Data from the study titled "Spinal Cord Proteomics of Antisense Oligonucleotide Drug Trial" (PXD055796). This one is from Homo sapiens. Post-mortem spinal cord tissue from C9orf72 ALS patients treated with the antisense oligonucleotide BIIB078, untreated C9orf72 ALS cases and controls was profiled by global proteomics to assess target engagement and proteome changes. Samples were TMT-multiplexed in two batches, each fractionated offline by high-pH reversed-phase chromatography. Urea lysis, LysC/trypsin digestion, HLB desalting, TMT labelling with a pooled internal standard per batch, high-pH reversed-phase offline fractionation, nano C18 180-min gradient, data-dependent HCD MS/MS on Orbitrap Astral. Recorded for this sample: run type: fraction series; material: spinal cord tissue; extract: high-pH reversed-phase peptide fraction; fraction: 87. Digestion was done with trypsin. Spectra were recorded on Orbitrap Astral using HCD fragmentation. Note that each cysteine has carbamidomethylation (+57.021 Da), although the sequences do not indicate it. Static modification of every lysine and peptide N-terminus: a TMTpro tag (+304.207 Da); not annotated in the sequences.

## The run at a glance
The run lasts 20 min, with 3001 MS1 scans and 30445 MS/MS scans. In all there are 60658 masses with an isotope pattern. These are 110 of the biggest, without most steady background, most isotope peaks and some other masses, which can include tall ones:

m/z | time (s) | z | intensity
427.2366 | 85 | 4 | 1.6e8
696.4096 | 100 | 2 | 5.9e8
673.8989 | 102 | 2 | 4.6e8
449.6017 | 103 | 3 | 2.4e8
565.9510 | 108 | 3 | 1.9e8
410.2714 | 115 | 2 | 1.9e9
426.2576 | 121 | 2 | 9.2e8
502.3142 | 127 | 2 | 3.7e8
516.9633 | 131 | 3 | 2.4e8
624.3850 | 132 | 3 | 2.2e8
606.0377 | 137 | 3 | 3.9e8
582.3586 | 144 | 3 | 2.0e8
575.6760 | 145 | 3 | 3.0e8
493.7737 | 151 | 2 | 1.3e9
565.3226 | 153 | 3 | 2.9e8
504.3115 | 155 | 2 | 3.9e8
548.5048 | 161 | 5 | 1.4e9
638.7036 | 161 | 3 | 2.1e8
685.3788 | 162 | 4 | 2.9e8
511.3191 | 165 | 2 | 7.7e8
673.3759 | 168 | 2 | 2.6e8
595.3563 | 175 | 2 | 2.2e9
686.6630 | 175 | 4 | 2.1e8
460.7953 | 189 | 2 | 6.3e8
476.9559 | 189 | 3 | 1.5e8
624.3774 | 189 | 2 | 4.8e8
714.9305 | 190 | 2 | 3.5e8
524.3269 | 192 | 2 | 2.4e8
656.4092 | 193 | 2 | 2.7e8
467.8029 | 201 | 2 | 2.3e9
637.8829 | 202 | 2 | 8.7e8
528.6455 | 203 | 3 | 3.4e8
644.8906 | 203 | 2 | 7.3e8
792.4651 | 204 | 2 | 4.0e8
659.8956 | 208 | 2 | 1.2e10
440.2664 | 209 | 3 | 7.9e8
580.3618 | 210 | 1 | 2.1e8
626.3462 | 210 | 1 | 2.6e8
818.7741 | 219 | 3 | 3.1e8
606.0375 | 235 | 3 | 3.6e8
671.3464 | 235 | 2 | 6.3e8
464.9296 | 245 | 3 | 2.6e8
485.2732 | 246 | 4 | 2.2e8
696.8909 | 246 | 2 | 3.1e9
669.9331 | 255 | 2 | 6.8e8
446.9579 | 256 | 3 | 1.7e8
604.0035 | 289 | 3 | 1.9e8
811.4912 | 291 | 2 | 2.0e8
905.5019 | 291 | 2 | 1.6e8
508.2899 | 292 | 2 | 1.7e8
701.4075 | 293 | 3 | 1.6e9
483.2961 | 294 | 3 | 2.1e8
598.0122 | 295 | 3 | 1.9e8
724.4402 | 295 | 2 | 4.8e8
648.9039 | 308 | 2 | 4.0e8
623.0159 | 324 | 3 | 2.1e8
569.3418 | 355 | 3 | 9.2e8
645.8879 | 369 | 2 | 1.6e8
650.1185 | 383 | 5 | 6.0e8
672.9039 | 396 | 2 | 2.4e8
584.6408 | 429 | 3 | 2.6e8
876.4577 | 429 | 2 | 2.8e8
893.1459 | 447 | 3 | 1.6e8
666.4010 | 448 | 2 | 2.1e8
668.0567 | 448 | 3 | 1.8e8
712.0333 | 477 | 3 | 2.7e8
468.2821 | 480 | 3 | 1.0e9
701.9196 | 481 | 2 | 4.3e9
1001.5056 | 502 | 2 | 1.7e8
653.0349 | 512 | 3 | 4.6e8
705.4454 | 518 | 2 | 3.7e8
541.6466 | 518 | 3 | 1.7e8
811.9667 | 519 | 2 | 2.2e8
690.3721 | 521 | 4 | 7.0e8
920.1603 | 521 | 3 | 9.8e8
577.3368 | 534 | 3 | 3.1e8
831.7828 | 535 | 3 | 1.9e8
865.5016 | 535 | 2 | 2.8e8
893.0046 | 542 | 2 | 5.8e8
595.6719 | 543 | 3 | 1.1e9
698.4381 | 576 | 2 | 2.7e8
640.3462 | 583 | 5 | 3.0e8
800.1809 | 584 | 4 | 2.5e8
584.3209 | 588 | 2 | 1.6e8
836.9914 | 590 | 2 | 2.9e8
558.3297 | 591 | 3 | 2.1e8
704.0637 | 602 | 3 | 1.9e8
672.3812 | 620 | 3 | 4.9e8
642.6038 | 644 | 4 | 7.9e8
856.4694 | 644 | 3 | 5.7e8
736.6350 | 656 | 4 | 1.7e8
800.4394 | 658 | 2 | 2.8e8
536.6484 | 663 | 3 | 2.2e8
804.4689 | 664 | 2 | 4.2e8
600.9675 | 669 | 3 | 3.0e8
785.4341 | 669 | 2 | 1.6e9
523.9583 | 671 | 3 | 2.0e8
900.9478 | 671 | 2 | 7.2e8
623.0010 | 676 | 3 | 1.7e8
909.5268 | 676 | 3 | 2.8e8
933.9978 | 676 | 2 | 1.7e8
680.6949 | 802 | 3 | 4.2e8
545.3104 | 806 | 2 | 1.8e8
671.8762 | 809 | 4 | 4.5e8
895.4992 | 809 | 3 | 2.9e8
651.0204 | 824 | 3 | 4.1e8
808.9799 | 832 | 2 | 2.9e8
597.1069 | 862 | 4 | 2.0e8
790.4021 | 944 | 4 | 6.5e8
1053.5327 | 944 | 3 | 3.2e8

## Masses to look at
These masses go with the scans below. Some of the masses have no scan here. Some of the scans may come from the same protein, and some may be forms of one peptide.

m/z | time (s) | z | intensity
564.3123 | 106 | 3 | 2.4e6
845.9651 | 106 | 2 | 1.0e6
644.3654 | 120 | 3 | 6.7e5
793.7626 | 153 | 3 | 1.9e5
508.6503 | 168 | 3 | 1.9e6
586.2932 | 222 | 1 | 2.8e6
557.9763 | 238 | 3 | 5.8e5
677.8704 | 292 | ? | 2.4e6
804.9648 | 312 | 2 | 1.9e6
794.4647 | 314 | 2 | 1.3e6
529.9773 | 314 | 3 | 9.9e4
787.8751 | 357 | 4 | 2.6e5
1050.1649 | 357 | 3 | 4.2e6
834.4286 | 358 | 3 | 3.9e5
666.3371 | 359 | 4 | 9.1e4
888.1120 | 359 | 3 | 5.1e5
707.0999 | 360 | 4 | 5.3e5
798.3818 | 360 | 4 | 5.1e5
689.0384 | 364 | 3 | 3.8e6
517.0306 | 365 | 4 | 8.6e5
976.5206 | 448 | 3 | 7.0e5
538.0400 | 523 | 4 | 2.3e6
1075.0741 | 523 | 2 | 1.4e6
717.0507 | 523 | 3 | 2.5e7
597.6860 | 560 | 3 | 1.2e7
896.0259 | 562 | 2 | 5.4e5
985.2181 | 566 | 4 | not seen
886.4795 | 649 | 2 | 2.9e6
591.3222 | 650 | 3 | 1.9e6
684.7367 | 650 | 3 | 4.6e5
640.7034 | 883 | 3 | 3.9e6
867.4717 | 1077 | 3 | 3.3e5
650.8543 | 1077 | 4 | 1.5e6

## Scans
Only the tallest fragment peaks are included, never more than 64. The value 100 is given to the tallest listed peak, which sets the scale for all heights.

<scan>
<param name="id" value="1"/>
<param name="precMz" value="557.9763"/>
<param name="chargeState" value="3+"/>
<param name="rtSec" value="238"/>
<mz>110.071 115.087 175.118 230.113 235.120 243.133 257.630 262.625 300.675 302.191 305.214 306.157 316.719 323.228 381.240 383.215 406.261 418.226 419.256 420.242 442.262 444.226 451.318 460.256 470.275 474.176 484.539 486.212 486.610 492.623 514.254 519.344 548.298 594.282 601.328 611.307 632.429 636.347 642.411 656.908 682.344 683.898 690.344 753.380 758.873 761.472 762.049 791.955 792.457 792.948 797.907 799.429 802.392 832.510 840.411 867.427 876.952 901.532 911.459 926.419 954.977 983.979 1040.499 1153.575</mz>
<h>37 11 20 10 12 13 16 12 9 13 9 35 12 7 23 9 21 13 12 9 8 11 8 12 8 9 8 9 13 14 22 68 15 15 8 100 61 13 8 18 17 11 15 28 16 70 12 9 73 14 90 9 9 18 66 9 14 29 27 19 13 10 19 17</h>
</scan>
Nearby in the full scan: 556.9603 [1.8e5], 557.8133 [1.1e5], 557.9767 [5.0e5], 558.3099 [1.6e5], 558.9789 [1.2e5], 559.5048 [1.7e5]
Suggested sequence: TLLEASAAPHAMR (high)
Peaks accounted for: [(110.071, "immonium H"), (175.118, "y1"), (230.113, "internal ASA"), (235.120, "internal PH"), (243.133, "internal LE"), (257.630, "y4(2+)"), (305.214, "tag ion"), (306.157, "y2"), (406.261, "b1"), (514.254, "y4"), (519.344, "b2"), (594.282, "y5-17"), (611.307, "y5"), (632.429, "b3"), (682.344, "y6"), (753.380, "y7"), (761.472, "b4"), (832.510, "b5"), (840.411, "y8"), (901.532, "b6-18"), (1040.499, "y10"), (1153.575, "y11")]

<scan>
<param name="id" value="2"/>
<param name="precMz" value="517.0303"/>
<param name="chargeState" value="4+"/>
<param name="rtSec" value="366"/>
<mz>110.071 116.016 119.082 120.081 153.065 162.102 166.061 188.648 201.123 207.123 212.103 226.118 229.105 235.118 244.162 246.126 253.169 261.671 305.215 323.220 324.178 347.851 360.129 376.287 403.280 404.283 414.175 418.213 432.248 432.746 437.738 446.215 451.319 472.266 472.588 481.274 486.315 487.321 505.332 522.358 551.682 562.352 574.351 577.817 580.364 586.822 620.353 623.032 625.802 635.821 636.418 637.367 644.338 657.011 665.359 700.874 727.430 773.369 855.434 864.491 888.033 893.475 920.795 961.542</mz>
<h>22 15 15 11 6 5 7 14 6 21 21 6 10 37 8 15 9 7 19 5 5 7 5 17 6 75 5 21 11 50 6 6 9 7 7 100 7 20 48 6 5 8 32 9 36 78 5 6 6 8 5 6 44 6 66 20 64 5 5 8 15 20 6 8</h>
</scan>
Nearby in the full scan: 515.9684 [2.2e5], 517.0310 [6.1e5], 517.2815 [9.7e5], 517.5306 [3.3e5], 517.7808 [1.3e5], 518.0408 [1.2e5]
Suggested sequence: VTCLDPNPHFEK (high)
Peaks accounted for: [(110.071, "immonium H"), (120.081, "immonium F"), (207.123, "internal PH-28"), (212.103, "internal PN"), (235.118, "internal PH"), (305.215, "tag ion"), (376.287, "a1"), (404.283, "b1"), (414.175, "internal HFE"), (432.746, "y4(2+)"), (446.215, "internal PNPH"), (451.319, "y1"), (472.266, "y5-18(2+)"), (481.274, "y5(2+)"), (487.321, "b2-18"), (505.332, "b2"), (562.352, "y2-18"), (577.817, "y7-18(2+)"), (580.364, "y2"), (586.822, "y7(2+)"), (635.821, "y8-17(2+)"), (637.367, "a3"), (644.338, "y8(2+)"), (665.359, "b3"), (700.874, "y9(2+)"), (727.430, "y3"), (864.491, "y4"), (893.475, "b5"), (961.542, "y5")]

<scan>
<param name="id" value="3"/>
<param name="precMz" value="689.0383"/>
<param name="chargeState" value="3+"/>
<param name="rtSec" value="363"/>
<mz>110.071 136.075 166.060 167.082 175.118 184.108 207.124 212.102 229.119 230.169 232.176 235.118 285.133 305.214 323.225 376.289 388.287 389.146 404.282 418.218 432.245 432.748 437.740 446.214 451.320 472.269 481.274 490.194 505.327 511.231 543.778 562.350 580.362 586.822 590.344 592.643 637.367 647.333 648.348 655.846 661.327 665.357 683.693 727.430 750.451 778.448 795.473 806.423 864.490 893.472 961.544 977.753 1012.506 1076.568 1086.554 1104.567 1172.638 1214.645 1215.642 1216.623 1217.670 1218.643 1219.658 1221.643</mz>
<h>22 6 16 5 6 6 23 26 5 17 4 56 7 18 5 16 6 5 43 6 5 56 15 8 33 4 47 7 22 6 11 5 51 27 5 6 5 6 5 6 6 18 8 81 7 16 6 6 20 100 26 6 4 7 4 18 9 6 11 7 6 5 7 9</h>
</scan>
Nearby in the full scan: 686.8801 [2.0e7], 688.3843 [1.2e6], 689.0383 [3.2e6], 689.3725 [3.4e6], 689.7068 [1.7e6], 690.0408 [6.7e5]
The same neutral mass as scan 2, in a different charge state and at about the same time. Recurring here: that scan's y1, y2, y3, y4, y4(2+), y5, y5(2+) and y7(2+).
Suggested sequence: VTCLDPNPHFEK (high)
Peaks accounted for: [(110.071, "immonium H"), (184.108, "internal PN-28"), (207.124, "internal PH-28"), (212.102, "internal PN"), (229.119, "internal LD"), (235.118, "internal PH"), (285.133, "internal HF"), (305.214, "tag ion"), (376.289, "a1"), (389.146, "internal CLD"), (404.282, "b1"), (432.748, "y4(2+)"), (446.214, "internal PNPH"), (451.320, "y1"), (472.269, "y5-18(2+)"), (481.274, "y5(2+)"), (490.194, "internal TCLD"), (505.327, "b2"), (511.231, "internal PHFE"), (562.350, "y2-18"), (580.362, "y2"), (586.822, "y7(2+)"), (637.367, "a3"), (661.327, "b9-17(2+)"), (665.357, "b3"), (727.430, "y3"), (750.451, "a4"), (778.448, "b4"), (864.490, "y4"), (893.472, "b5"), (961.544, "y5"), (1076.568, "a7"), (1086.554, "b7-18"), (1104.567, "b7"), (1172.638, "y7")]

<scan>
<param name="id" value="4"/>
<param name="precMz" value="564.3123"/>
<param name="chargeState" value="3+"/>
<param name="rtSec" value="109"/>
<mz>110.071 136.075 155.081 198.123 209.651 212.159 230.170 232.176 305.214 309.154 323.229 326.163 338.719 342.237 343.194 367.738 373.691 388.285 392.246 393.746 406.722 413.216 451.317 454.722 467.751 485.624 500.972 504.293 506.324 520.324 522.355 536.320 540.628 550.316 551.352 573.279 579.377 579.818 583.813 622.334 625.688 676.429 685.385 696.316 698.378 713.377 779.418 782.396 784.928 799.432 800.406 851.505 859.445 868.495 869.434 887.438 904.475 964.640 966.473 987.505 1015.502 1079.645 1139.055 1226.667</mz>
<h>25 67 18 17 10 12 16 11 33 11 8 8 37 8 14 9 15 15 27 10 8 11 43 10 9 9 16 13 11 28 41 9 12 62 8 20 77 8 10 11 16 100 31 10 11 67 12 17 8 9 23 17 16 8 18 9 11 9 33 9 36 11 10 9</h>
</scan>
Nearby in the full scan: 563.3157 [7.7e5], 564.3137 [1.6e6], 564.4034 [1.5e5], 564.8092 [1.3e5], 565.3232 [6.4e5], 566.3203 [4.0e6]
Suggested sequence: STGYSSQPGAK (high)
Peaks accounted for: [(136.075, "immonium Y"), (155.081, "internal PG"), (305.214, "tag ion"), (338.719, "y4(2+)"), (392.246, "b1"), (451.317, "y1"), (522.355, "y2"), (550.316, "b3"), (579.377, "y3"), (676.429, "y4"), (685.385, "a4"), (713.377, "b4"), (782.396, "b5-18"), (800.406, "b5"), (859.445, "a6"), (869.434, "b6-18"), (887.438, "b6"), (987.505, "a7"), (1015.502, "b7")]

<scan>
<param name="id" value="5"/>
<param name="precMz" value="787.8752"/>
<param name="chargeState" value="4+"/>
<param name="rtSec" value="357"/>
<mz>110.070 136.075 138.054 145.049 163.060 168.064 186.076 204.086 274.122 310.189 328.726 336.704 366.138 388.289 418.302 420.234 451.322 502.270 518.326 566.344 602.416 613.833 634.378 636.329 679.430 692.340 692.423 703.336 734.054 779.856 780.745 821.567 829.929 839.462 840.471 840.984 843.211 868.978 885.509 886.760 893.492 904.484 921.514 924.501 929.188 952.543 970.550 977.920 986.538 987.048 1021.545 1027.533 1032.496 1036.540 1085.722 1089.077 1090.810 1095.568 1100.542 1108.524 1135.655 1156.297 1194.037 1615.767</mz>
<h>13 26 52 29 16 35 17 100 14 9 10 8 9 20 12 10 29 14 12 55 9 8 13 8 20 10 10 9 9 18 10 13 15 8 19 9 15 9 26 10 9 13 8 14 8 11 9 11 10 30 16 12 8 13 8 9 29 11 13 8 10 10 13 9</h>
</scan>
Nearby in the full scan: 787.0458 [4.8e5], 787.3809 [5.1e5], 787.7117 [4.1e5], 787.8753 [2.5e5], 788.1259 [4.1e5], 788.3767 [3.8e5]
Suggested sequence: N(+1378.48)VTAQICIDK (fairly high)
Peaks accounted for: [(138.054, "HexNAc fragment oxonium"), (168.064, "HexNAc-2H2O oxonium"), (186.076, "HexNAc-H2O oxonium"), (204.086, "HexNAc oxonium"), (274.122, "internal IC"), (366.138, "HexHexNAc oxonium"), (420.234, "y4(2+)"), (451.322, "y1"), (518.326, "b2"), (566.344, "y2"), (679.430, "y3"), (839.462, "y4"), (885.509, "Y0(2+)"), (952.543, "y5"), (987.048, "Y1(2+)")]

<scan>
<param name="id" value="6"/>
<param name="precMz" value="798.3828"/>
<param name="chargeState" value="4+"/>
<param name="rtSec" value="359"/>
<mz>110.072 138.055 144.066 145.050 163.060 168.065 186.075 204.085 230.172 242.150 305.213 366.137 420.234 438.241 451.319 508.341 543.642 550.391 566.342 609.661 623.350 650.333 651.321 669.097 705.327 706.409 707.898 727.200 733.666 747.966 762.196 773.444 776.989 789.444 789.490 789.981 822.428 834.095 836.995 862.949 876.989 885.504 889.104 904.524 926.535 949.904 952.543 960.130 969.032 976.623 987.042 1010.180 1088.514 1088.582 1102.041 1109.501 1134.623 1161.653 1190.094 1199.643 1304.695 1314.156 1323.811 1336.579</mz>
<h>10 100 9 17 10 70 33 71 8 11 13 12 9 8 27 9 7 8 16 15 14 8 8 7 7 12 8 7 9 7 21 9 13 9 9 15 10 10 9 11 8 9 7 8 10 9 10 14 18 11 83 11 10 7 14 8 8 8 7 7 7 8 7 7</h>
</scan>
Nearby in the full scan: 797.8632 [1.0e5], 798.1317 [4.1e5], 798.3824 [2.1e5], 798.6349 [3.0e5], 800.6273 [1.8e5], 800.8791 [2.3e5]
Suggested sequence: N(+1419.50)VTAQICIDK isolated at M+1 (fairly high)
Peaks accounted for: [(138.055, "HexNAc fragment oxonium"), (144.066, "HexNAc fragment oxonium"), (168.065, "HexNAc-2H2O oxonium"), (186.075, "HexNAc-H2O oxonium"), (204.085, "HexNAc oxonium"), (242.150, "internal QI"), (305.213, "tag ion"), (366.137, "HexHexNAc oxonium"), (420.234, "y4(2+)"), (451.319, "y1"), (566.342, "y2"), (822.428, "y4-17"), (834.095, "Y4(3+)"), (885.504, "Y0(2+)"), (952.543, "y5"), (987.042, "Y1(2+)"), (1088.582, "Y2(2+)"), (1134.623, "y7-17")]

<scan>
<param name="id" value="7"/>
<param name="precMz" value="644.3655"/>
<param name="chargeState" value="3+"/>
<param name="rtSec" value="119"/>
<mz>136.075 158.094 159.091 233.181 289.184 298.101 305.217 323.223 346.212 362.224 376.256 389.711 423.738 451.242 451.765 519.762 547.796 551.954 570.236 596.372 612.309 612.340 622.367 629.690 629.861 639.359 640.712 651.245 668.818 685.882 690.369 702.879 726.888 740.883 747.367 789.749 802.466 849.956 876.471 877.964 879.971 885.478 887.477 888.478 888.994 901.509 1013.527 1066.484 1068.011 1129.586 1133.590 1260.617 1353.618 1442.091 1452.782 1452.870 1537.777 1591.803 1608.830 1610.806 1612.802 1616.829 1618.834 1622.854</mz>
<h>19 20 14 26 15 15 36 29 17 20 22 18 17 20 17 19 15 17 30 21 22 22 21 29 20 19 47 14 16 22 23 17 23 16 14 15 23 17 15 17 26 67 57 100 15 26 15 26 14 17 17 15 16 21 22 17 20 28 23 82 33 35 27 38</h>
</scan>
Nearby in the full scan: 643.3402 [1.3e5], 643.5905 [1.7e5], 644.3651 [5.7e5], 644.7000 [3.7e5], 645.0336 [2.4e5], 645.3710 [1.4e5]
Suggested sequence: AGQERPSVTSYK (fairly high)
Peaks accounted for: [(136.075, "immonium Y"), (376.256, "b1"), (423.738, "b5(2+)"), (596.372, "y2-18"), (685.882, "y9(2+)"), (690.369, "b4"), (740.883, "b11(2+)"), (802.466, "y4"), (1013.527, "b7-17")]

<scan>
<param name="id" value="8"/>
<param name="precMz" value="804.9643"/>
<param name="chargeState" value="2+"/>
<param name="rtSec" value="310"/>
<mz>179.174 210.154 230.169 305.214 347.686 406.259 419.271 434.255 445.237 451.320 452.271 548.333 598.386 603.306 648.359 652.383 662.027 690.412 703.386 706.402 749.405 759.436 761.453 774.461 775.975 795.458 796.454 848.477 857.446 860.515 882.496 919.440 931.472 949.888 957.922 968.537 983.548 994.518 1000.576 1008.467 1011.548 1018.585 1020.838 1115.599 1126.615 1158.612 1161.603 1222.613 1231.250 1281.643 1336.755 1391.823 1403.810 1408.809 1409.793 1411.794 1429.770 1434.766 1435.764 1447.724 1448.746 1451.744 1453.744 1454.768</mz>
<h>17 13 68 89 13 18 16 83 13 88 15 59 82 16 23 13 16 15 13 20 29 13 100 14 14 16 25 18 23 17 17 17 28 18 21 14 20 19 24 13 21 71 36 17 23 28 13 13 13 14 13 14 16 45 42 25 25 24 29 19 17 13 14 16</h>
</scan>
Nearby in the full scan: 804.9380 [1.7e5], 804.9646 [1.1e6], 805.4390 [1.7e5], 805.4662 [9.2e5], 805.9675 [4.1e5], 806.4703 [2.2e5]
Suggested sequence: none found

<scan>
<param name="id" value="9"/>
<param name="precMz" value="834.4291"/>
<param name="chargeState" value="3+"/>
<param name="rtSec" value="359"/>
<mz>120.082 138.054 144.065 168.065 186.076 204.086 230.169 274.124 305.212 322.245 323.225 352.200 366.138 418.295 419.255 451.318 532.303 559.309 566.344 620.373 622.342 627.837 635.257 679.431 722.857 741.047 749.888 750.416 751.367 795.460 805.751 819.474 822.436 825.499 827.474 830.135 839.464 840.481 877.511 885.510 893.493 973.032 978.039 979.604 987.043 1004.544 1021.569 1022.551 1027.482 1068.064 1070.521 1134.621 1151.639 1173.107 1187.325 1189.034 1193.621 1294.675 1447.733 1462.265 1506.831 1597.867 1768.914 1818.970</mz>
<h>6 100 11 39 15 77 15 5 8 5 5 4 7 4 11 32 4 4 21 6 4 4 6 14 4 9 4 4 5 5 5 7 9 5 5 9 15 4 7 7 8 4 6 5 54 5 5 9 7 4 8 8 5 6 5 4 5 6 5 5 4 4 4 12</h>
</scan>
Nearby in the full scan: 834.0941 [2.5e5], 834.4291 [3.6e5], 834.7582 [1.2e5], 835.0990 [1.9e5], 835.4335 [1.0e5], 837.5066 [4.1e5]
Suggested sequence: N(+730.26)VTAQICIDK isolated at M+1 (fairly high)
Peaks accounted for: [(138.054, "HexNAc fragment oxonium"), (144.065, "HexNAc fragment oxonium"), (168.065, "HexNAc-2H2O oxonium"), (186.076, "HexNAc-H2O oxonium"), (204.086, "HexNAc oxonium"), (274.124, "internal IC"), (305.212, "tag ion"), (366.138, "HexHexNAc oxonium"), (419.255, "b1"), (451.318, "y1"), (566.344, "y2"), (679.431, "y3"), (822.436, "y4-17"), (839.464, "y4"), (885.510, "Y0(2+)"), (987.043, "Y1(2+)"), (1134.621, "y7-17"), (1151.639, "y7")]

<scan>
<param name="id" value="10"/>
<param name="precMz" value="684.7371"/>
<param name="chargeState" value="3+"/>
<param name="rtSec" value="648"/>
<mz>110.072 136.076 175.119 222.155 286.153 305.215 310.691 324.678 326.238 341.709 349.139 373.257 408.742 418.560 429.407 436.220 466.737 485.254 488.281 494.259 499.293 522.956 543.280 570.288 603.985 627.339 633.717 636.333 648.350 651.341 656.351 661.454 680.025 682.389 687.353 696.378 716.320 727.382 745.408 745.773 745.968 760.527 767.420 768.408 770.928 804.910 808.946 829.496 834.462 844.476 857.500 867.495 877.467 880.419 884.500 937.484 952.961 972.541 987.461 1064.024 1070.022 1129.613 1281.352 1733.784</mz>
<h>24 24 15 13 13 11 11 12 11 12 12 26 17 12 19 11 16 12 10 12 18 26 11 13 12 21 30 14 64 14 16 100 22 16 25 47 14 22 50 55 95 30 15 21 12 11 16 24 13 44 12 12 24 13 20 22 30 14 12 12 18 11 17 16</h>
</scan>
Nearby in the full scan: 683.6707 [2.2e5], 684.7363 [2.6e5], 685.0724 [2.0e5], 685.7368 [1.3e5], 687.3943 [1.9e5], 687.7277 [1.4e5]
Suggested sequence: DIDPVQ(+0.98)RYVPLK (fairly high)
Peaks accounted for: [(136.076, "immonium Y"), (305.215, "tag ion"), (648.350, "b3"), (661.454, "y3"), (696.378, "b9(2+)"), (727.382, "b4-18"), (745.408, "b4"), (760.527, "y4"), (844.476, "b5"), (1129.613, "b7")]

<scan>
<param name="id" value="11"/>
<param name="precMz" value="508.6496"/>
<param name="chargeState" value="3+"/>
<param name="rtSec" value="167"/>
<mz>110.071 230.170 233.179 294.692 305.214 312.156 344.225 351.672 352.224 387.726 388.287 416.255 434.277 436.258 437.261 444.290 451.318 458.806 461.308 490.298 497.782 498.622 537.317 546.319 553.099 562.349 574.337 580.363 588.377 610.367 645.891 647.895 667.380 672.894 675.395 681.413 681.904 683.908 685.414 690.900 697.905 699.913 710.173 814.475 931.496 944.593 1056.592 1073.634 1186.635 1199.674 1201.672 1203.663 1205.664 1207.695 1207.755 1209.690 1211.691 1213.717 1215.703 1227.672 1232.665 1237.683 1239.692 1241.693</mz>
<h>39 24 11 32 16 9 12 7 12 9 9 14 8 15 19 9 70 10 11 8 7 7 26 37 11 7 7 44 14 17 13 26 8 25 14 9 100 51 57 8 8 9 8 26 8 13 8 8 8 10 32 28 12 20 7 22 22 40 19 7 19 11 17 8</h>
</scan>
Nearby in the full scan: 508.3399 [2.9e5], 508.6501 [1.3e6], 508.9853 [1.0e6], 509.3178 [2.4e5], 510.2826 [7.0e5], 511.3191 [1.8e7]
Suggested sequence: RLEQLEK (medium)
Peaks accounted for: [(305.214, "tag ion"), (352.224, "b3(2+)"), (416.255, "b4(2+)"), (451.318, "y1"), (461.308, "b1"), (537.317, "b6(2+)"), (562.349, "y2-18"), (580.363, "y2"), (814.475, "b4-17"), (944.593, "b5"), (1056.592, "b6-17"), (1073.634, "b6")]

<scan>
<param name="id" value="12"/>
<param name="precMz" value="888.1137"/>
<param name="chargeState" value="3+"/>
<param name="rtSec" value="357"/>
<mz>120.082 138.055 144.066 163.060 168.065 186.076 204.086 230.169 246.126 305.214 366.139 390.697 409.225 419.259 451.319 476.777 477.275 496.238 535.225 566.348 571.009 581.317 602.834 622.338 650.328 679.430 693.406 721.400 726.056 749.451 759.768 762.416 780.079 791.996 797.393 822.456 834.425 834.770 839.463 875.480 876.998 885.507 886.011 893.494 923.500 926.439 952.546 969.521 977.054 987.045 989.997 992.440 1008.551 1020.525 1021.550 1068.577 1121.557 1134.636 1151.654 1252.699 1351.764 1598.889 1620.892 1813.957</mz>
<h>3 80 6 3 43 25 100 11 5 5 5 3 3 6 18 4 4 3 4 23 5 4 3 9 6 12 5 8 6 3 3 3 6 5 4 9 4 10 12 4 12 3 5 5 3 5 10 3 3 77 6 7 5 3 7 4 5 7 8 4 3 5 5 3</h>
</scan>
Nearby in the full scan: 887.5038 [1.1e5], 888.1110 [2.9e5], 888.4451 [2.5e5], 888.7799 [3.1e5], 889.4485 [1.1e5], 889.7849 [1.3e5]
Suggested sequence: N(+892.32)VTAQICIDK (fairly high)
Peaks accounted for: [(138.055, "HexNAc fragment oxonium"), (144.066, "HexNAc fragment oxonium"), (168.065, "HexNAc-2H2O oxonium"), (186.076, "HexNAc-H2O oxonium"), (204.086, "HexNAc oxonium"), (305.214, "tag ion"), (366.139, "HexHexNAc oxonium"), (419.259, "b1"), (451.319, "y1"), (476.777, "y5(2+)"), (477.275, "y5(2+) 13C"), (566.348, "y2"), (679.430, "y3"), (726.056, "Y2(3+)"), (780.079, "Y3(3+)"), (839.463, "y4"), (885.507, "Y0(2+)"), (886.011, "Y0(2+) 13C"), (952.546, "y5"), (987.045, "Y1(2+)"), (1151.654, "y7"), (1252.699, "y8"), (1351.764, "y9")]

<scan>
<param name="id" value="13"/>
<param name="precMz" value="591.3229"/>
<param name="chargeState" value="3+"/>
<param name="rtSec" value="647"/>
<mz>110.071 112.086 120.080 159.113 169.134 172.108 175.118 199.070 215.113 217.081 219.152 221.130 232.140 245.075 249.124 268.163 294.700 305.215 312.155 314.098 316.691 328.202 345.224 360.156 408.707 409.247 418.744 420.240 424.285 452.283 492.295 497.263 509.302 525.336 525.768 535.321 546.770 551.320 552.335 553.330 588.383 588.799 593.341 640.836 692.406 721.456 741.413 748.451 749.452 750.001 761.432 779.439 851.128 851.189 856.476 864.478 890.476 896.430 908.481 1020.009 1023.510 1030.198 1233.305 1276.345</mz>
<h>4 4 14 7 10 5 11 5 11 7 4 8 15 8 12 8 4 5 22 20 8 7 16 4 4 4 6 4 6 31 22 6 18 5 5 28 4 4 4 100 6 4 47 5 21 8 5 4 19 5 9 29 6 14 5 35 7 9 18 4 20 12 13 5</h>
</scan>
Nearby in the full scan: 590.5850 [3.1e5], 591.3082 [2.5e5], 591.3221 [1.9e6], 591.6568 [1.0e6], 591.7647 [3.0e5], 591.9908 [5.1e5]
Suggested sequence: FTPVDESVTFIGR (high)
Peaks accounted for: [(112.086, "immonium R-17"), (120.080, "immonium F"), (175.118, "y1"), (199.070, "internal ES-18"), (215.113, "y2-17"), (217.081, "internal ES"), (221.130, "internal TF-28"), (232.140, "y2"), (245.075, "internal DE"), (249.124, "internal TF"), (305.215, "tag ion"), (312.155, "internal PVD"), (328.202, "y3-17"), (345.224, "y3"), (424.285, "a1"), (452.283, "b1"), (492.295, "y4"), (525.336, "a2"), (535.321, "b2-18"), (553.330, "b2"), (593.341, "y5"), (692.406, "y6"), (721.456, "a4"), (749.452, "b4"), (761.432, "y7-18"), (779.439, "y7"), (864.478, "b5"), (890.476, "y8-18"), (908.481, "y8"), (1023.510, "y9")]

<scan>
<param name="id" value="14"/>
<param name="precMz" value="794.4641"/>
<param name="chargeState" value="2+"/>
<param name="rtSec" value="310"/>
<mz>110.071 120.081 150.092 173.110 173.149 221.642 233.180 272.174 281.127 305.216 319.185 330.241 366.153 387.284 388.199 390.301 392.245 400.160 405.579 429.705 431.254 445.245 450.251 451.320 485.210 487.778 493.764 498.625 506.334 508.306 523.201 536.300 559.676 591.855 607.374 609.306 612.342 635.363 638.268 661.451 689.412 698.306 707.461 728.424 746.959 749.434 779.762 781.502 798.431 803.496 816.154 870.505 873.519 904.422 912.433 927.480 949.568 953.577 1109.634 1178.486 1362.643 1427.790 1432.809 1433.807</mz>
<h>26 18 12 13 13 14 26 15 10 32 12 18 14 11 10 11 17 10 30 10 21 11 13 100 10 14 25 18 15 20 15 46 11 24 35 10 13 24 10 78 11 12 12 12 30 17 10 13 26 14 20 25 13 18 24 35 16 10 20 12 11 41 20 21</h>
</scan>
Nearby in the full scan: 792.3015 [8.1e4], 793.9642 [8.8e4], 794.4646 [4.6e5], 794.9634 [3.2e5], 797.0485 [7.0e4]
Suggested sequence: SGSVYEPLK (high)
Peaks accounted for: [(305.216, "tag ion"), (392.245, "b1"), (431.254, "b2-18"), (451.320, "y1"), (508.306, "a3"), (536.300, "b3"), (607.374, "a4"), (635.363, "b4"), (661.451, "y3"), (798.431, "b5"), (927.480, "b6"), (953.577, "y5")]

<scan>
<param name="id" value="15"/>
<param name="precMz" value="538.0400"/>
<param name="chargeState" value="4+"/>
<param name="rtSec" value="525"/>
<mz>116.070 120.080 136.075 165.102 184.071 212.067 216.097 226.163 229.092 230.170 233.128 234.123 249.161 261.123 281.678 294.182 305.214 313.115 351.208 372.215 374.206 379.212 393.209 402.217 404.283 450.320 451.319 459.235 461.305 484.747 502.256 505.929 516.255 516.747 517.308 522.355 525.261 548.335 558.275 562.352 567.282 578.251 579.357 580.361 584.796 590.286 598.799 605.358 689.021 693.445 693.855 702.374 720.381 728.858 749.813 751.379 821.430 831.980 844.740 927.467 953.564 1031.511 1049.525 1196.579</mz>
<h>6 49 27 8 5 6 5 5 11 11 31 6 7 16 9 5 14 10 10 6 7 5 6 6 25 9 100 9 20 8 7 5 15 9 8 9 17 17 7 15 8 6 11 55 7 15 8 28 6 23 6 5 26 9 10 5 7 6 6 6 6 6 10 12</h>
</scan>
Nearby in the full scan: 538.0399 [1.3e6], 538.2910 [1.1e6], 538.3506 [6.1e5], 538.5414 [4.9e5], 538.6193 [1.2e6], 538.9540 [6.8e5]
Suggested sequence: VGSGDTNNFPYLEK (high)
Peaks accounted for: [(120.080, "immonium F"), (136.075, "immonium Y"), (216.097, "internal TN"), (226.163, "y1(2+)"), (229.092, "internal NN"), (233.128, "internal PY-28"), (261.123, "internal PY"), (281.678, "y2-18(2+)"), (305.214, "tag ion"), (374.206, "internal PYL"), (404.283, "b1"), (451.319, "y1"), (461.305, "b2"), (548.335, "b3"), (562.352, "y2-18"), (580.361, "y2"), (605.358, "b4"), (693.445, "y3"), (702.374, "b5-18"), (720.381, "b5"), (821.430, "b6"), (953.564, "y5"), (1031.511, "b8-18"), (1049.525, "b8"), (1196.579, "b9")]

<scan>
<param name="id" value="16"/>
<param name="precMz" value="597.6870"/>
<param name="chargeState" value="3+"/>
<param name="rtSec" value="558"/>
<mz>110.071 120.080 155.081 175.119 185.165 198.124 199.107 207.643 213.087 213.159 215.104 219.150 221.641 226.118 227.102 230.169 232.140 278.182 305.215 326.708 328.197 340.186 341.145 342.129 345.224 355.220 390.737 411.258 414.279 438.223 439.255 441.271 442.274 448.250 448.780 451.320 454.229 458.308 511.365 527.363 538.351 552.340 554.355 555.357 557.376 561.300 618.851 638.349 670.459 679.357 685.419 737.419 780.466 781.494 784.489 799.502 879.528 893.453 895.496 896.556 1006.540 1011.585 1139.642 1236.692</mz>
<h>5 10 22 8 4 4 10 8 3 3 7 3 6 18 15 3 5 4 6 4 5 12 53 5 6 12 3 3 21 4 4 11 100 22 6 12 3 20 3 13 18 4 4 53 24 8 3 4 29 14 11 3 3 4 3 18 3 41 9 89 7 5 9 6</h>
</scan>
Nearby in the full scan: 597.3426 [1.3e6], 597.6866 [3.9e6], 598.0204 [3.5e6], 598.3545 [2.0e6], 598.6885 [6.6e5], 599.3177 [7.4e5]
Suggested sequence: HLPGADPELVLLGR (high)
Peaks accounted for: [(110.071, "immonium H"), (155.081, "internal PG"), (175.119, "y1"), (185.165, "internal LV-28"), (199.107, "internal PE-28"), (213.087, "internal DP"), (213.159, "internal LV"), (221.641, "b1(2+)"), (226.118, "internal PGA"), (227.102, "internal PE"), (232.140, "y2"), (278.182, "b2(2+)"), (305.215, "tag ion"), (326.708, "b3(2+)"), (328.197, "y3-17"), (340.186, "internal PEL"), (341.145, "internal PGAD"), (342.129, "internal DPE"), (345.224, "y3"), (355.220, "b4(2+)"), (390.737, "b5(2+)"), (414.279, "a1"), (439.255, "internal PELV"), (442.274, "b1"), (448.250, "b6(2+)"), (448.780, "y8(2+)"), (458.308, "y4"), (527.363, "a2"), (552.340, "internal PELVL"), (555.357, "b2"), (557.376, "y5"), (561.300, "b8(2+)"), (618.851, "y12(2+)"), (670.459, "y6"), (780.466, "b5"), (781.494, "y7-18"), (799.502, "y7"), (879.528, "y8-17"), (895.496, "b6"), (896.556, "y8"), (1011.585, "y9"), (1139.642, "y11"), (1236.692, "y12")]

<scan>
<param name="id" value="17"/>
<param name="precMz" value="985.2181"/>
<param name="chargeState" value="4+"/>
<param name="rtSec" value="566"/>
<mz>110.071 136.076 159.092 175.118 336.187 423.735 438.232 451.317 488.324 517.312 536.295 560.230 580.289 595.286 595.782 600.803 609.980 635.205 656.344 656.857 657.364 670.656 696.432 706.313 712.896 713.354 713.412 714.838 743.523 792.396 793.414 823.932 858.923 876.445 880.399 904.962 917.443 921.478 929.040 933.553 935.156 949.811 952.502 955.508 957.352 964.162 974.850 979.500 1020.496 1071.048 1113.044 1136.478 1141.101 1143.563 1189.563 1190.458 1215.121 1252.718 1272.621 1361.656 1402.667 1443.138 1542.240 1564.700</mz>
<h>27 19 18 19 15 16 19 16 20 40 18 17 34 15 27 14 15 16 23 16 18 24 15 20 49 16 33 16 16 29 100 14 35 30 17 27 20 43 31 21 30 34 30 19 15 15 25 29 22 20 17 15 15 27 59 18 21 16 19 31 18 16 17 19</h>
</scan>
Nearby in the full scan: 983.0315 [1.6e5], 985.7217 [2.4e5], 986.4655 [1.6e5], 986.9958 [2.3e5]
Suggested sequence: KAESQCLCPSGWAGAYCDVPNVSCDIAASR (low)
Peaks accounted for: [(136.076, "immonium Y"), (159.092, "immonium W"), (175.118, "y1"), (517.312, "y5"), (595.286, "y11(2+)"), (656.857, "b6(2+)"), (657.364, "b6(2+) 13C"), (713.412, "b7(2+)"), (793.414, "b8(2+)"), (876.445, "b10-18(2+)"), (904.962, "b11-18(2+)"), (1071.048, "b14(2+)"), (1189.563, "y11")]

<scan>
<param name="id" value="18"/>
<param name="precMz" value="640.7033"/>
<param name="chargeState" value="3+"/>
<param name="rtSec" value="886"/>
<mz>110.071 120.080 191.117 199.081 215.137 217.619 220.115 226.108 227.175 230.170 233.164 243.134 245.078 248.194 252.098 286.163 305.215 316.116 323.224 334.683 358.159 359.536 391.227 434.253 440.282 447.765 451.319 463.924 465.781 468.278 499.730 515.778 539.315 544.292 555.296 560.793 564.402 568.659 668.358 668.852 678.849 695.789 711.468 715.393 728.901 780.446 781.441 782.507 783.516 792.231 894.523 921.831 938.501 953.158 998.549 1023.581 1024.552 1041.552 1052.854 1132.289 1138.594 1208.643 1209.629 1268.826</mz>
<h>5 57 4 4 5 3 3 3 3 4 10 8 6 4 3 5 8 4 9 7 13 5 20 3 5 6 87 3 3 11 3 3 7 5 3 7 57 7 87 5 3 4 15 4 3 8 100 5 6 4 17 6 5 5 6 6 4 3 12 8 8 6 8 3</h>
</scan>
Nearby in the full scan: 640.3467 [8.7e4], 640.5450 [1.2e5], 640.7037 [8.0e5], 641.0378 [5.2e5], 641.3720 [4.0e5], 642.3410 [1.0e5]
Suggested sequence: YAELLEDAFLK (high)
Peaks accounted for: [(120.080, "immonium F"), (215.137, "internal EL-28"), (227.175, "internal LL"), (243.134, "internal EL"), (245.078, "internal ED"), (305.215, "tag ion"), (316.116, "internal EDA"), (358.159, "internal LED"), (440.282, "a1"), (451.319, "y1"), (468.278, "b1"), (539.315, "b2"), (564.402, "y2"), (668.358, "b3"), (711.468, "y3"), (781.441, "b4"), (782.507, "y4"), (894.523, "b5"), (1138.594, "b7"), (1209.629, "b8")]

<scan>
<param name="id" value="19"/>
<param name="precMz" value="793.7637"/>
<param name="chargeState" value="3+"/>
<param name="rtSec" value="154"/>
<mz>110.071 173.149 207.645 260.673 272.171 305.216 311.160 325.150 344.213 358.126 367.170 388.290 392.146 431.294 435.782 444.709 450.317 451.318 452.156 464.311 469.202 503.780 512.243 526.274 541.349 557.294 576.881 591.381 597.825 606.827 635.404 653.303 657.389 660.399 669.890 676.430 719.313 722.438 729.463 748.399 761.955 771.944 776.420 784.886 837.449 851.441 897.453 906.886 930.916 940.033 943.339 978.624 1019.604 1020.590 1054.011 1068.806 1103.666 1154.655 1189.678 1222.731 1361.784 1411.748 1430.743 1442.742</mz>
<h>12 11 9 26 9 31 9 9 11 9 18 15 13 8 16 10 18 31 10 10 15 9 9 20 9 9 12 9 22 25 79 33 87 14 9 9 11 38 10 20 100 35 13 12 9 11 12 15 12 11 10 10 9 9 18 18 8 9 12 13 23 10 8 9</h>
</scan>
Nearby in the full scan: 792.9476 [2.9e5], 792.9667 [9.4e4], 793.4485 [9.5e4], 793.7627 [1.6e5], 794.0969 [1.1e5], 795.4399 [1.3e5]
Suggested sequence: PGPTPSGTNVGSSGRSPSK isolated at M+1 (very low) / PGPTPSGTN(+0.98)VGSSGRSPSK (very low)
Peaks accounted for (top candidate): [(260.673, "y2-18(2+)"), (305.216, "tag ion"), (431.294, "a2"), (451.318, "y1"), (635.404, "y3"), (657.389, "b4"), (722.438, "y4")]

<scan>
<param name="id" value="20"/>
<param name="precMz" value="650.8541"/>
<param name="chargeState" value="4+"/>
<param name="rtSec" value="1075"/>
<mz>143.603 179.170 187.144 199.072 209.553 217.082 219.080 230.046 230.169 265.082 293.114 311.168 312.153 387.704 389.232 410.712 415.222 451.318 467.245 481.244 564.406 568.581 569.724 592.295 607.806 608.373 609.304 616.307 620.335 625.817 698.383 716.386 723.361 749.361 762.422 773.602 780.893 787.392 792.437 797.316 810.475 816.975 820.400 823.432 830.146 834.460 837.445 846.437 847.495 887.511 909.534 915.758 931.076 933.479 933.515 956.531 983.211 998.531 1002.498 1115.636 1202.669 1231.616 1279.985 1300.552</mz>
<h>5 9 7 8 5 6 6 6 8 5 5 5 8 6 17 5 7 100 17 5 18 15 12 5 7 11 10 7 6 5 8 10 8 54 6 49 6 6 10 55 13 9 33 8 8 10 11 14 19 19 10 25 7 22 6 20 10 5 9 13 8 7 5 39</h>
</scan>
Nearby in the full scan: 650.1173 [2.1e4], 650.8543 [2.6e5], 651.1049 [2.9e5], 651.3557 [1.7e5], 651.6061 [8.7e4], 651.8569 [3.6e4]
Suggested sequence: DAEEAISQTIDTIVDMIK (fairly high)
Peaks accounted for: [(451.318, "y1"), (564.406, "y2"), (749.361, "b4"), (810.475, "y4"), (820.400, "b5"), (834.460, "y12(2+)"), (909.534, "y5"), (933.479, "b6"), (1002.498, "b7-18"), (1231.616, "b9-18")]

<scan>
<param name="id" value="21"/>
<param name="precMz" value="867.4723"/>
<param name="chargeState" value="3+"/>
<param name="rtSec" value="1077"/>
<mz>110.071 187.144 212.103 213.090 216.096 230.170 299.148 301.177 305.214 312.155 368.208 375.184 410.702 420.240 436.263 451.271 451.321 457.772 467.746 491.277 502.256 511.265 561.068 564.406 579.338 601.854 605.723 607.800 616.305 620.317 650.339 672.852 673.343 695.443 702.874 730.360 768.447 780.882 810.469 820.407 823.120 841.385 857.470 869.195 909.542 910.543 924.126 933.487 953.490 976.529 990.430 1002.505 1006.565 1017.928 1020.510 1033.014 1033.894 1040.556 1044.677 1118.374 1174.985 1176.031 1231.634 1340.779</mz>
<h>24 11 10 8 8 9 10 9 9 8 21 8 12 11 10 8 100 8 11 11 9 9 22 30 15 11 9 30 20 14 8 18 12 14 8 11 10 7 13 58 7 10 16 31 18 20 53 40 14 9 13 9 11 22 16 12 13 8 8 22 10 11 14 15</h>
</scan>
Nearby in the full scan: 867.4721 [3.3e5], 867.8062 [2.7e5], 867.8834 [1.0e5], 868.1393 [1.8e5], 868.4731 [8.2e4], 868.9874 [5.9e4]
The same neutral mass as scan 20, in a different charge state and at about the same time. Shared peaks include that scan's b5, b6, y1, y2, y4 and y5.
Suggested sequence: DAEEAISQTIDTIVDMIK (high)
Peaks accounted for: [(305.214, "tag ion"), (420.240, "b1"), (451.321, "y1"), (491.277, "b2"), (564.406, "y2"), (620.317, "b3"), (695.443, "y3"), (810.469, "y4"), (820.407, "b5"), (909.542, "y5"), (910.543, "y5 13C"), (933.487, "b6"), (1002.505, "b7-18"), (1020.510, "b7"), (1231.634, "b9-18")]

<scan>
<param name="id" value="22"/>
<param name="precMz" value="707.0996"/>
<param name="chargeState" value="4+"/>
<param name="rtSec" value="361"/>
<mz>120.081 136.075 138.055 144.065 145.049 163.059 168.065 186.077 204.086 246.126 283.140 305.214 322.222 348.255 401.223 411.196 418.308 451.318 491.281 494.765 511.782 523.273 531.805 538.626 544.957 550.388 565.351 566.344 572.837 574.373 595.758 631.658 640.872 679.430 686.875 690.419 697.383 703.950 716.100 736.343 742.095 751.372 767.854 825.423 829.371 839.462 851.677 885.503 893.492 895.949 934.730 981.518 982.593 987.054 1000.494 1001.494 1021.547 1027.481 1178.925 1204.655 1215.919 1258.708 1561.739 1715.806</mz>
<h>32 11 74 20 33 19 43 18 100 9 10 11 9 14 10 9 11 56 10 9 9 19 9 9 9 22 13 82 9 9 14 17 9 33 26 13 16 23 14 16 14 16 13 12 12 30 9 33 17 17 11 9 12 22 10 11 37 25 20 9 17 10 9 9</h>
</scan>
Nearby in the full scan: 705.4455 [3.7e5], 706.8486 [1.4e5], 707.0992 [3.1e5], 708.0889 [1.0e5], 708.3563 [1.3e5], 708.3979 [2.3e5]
Suggested sequence: N(+1054.37)VTAQICIDK isolated at M+1 (fairly high)
Peaks accounted for: [(138.055, "HexNAc fragment oxonium"), (144.065, "HexNAc fragment oxonium"), (168.065, "HexNAc-2H2O oxonium"), (186.077, "HexNAc-H2O oxonium"), (204.086, "HexNAc oxonium"), (305.214, "tag ion"), (451.318, "y1"), (531.805, "y6-18(2+)"), (566.344, "y2"), (679.430, "y3"), (690.419, "b4"), (839.462, "y4"), (885.503, "Y0(2+)"), (987.054, "Y1(2+)"), (1204.655, "b8")]

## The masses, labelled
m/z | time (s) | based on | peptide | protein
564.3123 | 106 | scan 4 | STGYSSQPGAK | WASHC5
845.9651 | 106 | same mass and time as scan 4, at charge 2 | STGYSSQPGAK | WASHC5
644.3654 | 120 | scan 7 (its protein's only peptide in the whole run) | AGQERPSVTSYK | ANAPC7 (rests on one peptide)
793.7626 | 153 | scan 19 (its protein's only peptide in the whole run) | PGPTPSGTNVGSSGRSPSK isolated at M+1 (only a guess) | SEC61B, if the peptide is right (rests on one peptide)
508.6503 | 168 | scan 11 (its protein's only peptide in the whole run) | RLEQLEK (uncertain) | CCDC88A, if the peptide is right (rests on one peptide)
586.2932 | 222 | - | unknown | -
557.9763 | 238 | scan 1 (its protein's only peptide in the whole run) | TLLEASAAPHAMR | GALK1 (rests on one peptide)
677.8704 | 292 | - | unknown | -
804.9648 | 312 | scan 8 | unknown | -
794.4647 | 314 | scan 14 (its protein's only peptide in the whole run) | SGSVYEPLK | PHKB (rests on one peptide)
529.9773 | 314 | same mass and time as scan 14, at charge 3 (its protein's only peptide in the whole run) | SGSVYEPLK | PHKB (rests on one peptide)
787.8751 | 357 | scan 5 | N(+1378.48)VTAQICIDK | COL6A1
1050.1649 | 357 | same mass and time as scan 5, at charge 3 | N(+1378.48)VTAQICIDK | COL6A1
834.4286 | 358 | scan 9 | N(+730.26)VTAQICIDK isolated at M+1 | COL6A1
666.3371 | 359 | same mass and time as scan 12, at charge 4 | N(+892.32)VTAQICIDK | COL6A1
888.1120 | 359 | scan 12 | N(+892.32)VTAQICIDK | COL6A1
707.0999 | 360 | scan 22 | N(+1054.37)VTAQICIDK isolated at M+1 | COL6A1
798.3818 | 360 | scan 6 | N(+1419.50)VTAQICIDK isolated at M+1 | COL6A1
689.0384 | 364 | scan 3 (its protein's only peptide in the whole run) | VTCLDPNPHFEK | TMT1B (rests on one peptide)
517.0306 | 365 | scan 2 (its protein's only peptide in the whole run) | VTCLDPNPHFEK | TMT1B (rests on one peptide)
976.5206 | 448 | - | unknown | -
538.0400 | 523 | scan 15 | VGSGDTNNFPYLEK | NANS
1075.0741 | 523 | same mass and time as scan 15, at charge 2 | VGSGDTNNFPYLEK | NANS
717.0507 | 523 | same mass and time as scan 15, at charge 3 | VGSGDTNNFPYLEK | NANS
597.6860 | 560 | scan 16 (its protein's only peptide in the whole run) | HLPGADPELVLLGR | SELENOM (rests on one peptide)
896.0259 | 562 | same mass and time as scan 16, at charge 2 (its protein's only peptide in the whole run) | HLPGADPELVLLGR | SELENOM (rests on one peptide)
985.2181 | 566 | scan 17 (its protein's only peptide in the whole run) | KAESQCLCPSGWAGAYCDVPNVSCDIAASR (uncertain) | NOTCH2, if the peptide is right (rests on one peptide)
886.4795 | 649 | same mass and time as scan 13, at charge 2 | FTPVDESVTFIGR | WASHC5
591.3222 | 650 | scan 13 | FTPVDESVTFIGR | WASHC5
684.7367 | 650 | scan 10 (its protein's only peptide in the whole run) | DIDPVQ(+0.98)RYVPLK | PHKB (rests on one peptide)
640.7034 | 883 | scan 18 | YAELLEDAFLK | COL6A1
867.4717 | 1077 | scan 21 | DAEEAISQTIDTIVDMIK | COL6A1
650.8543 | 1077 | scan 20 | DAEEAISQTIDTIVDMIK | COL6A1

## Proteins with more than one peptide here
- Scans 4 and 13: 2 peptides of WASH complex subunit 5 (WASHC5, Q12768). These scans cover residues 192-202 and 811-823 of its 1159 residues.
- Scans 5, 6, 9, 12, 18, 20, 21 and 22: 3 peptides of Collagen alpha-1(VI) chain (COL6A1, P12109). These scans cover residues 223-240 and 793-813 of its 1028 residues.
- Scans 10 and 14: 2 peptides of Phosphorylase b kinase regulatory subunit beta (PHKB, Q93100). These scans cover residues 25-33 and 463-474 of its 1093 residues.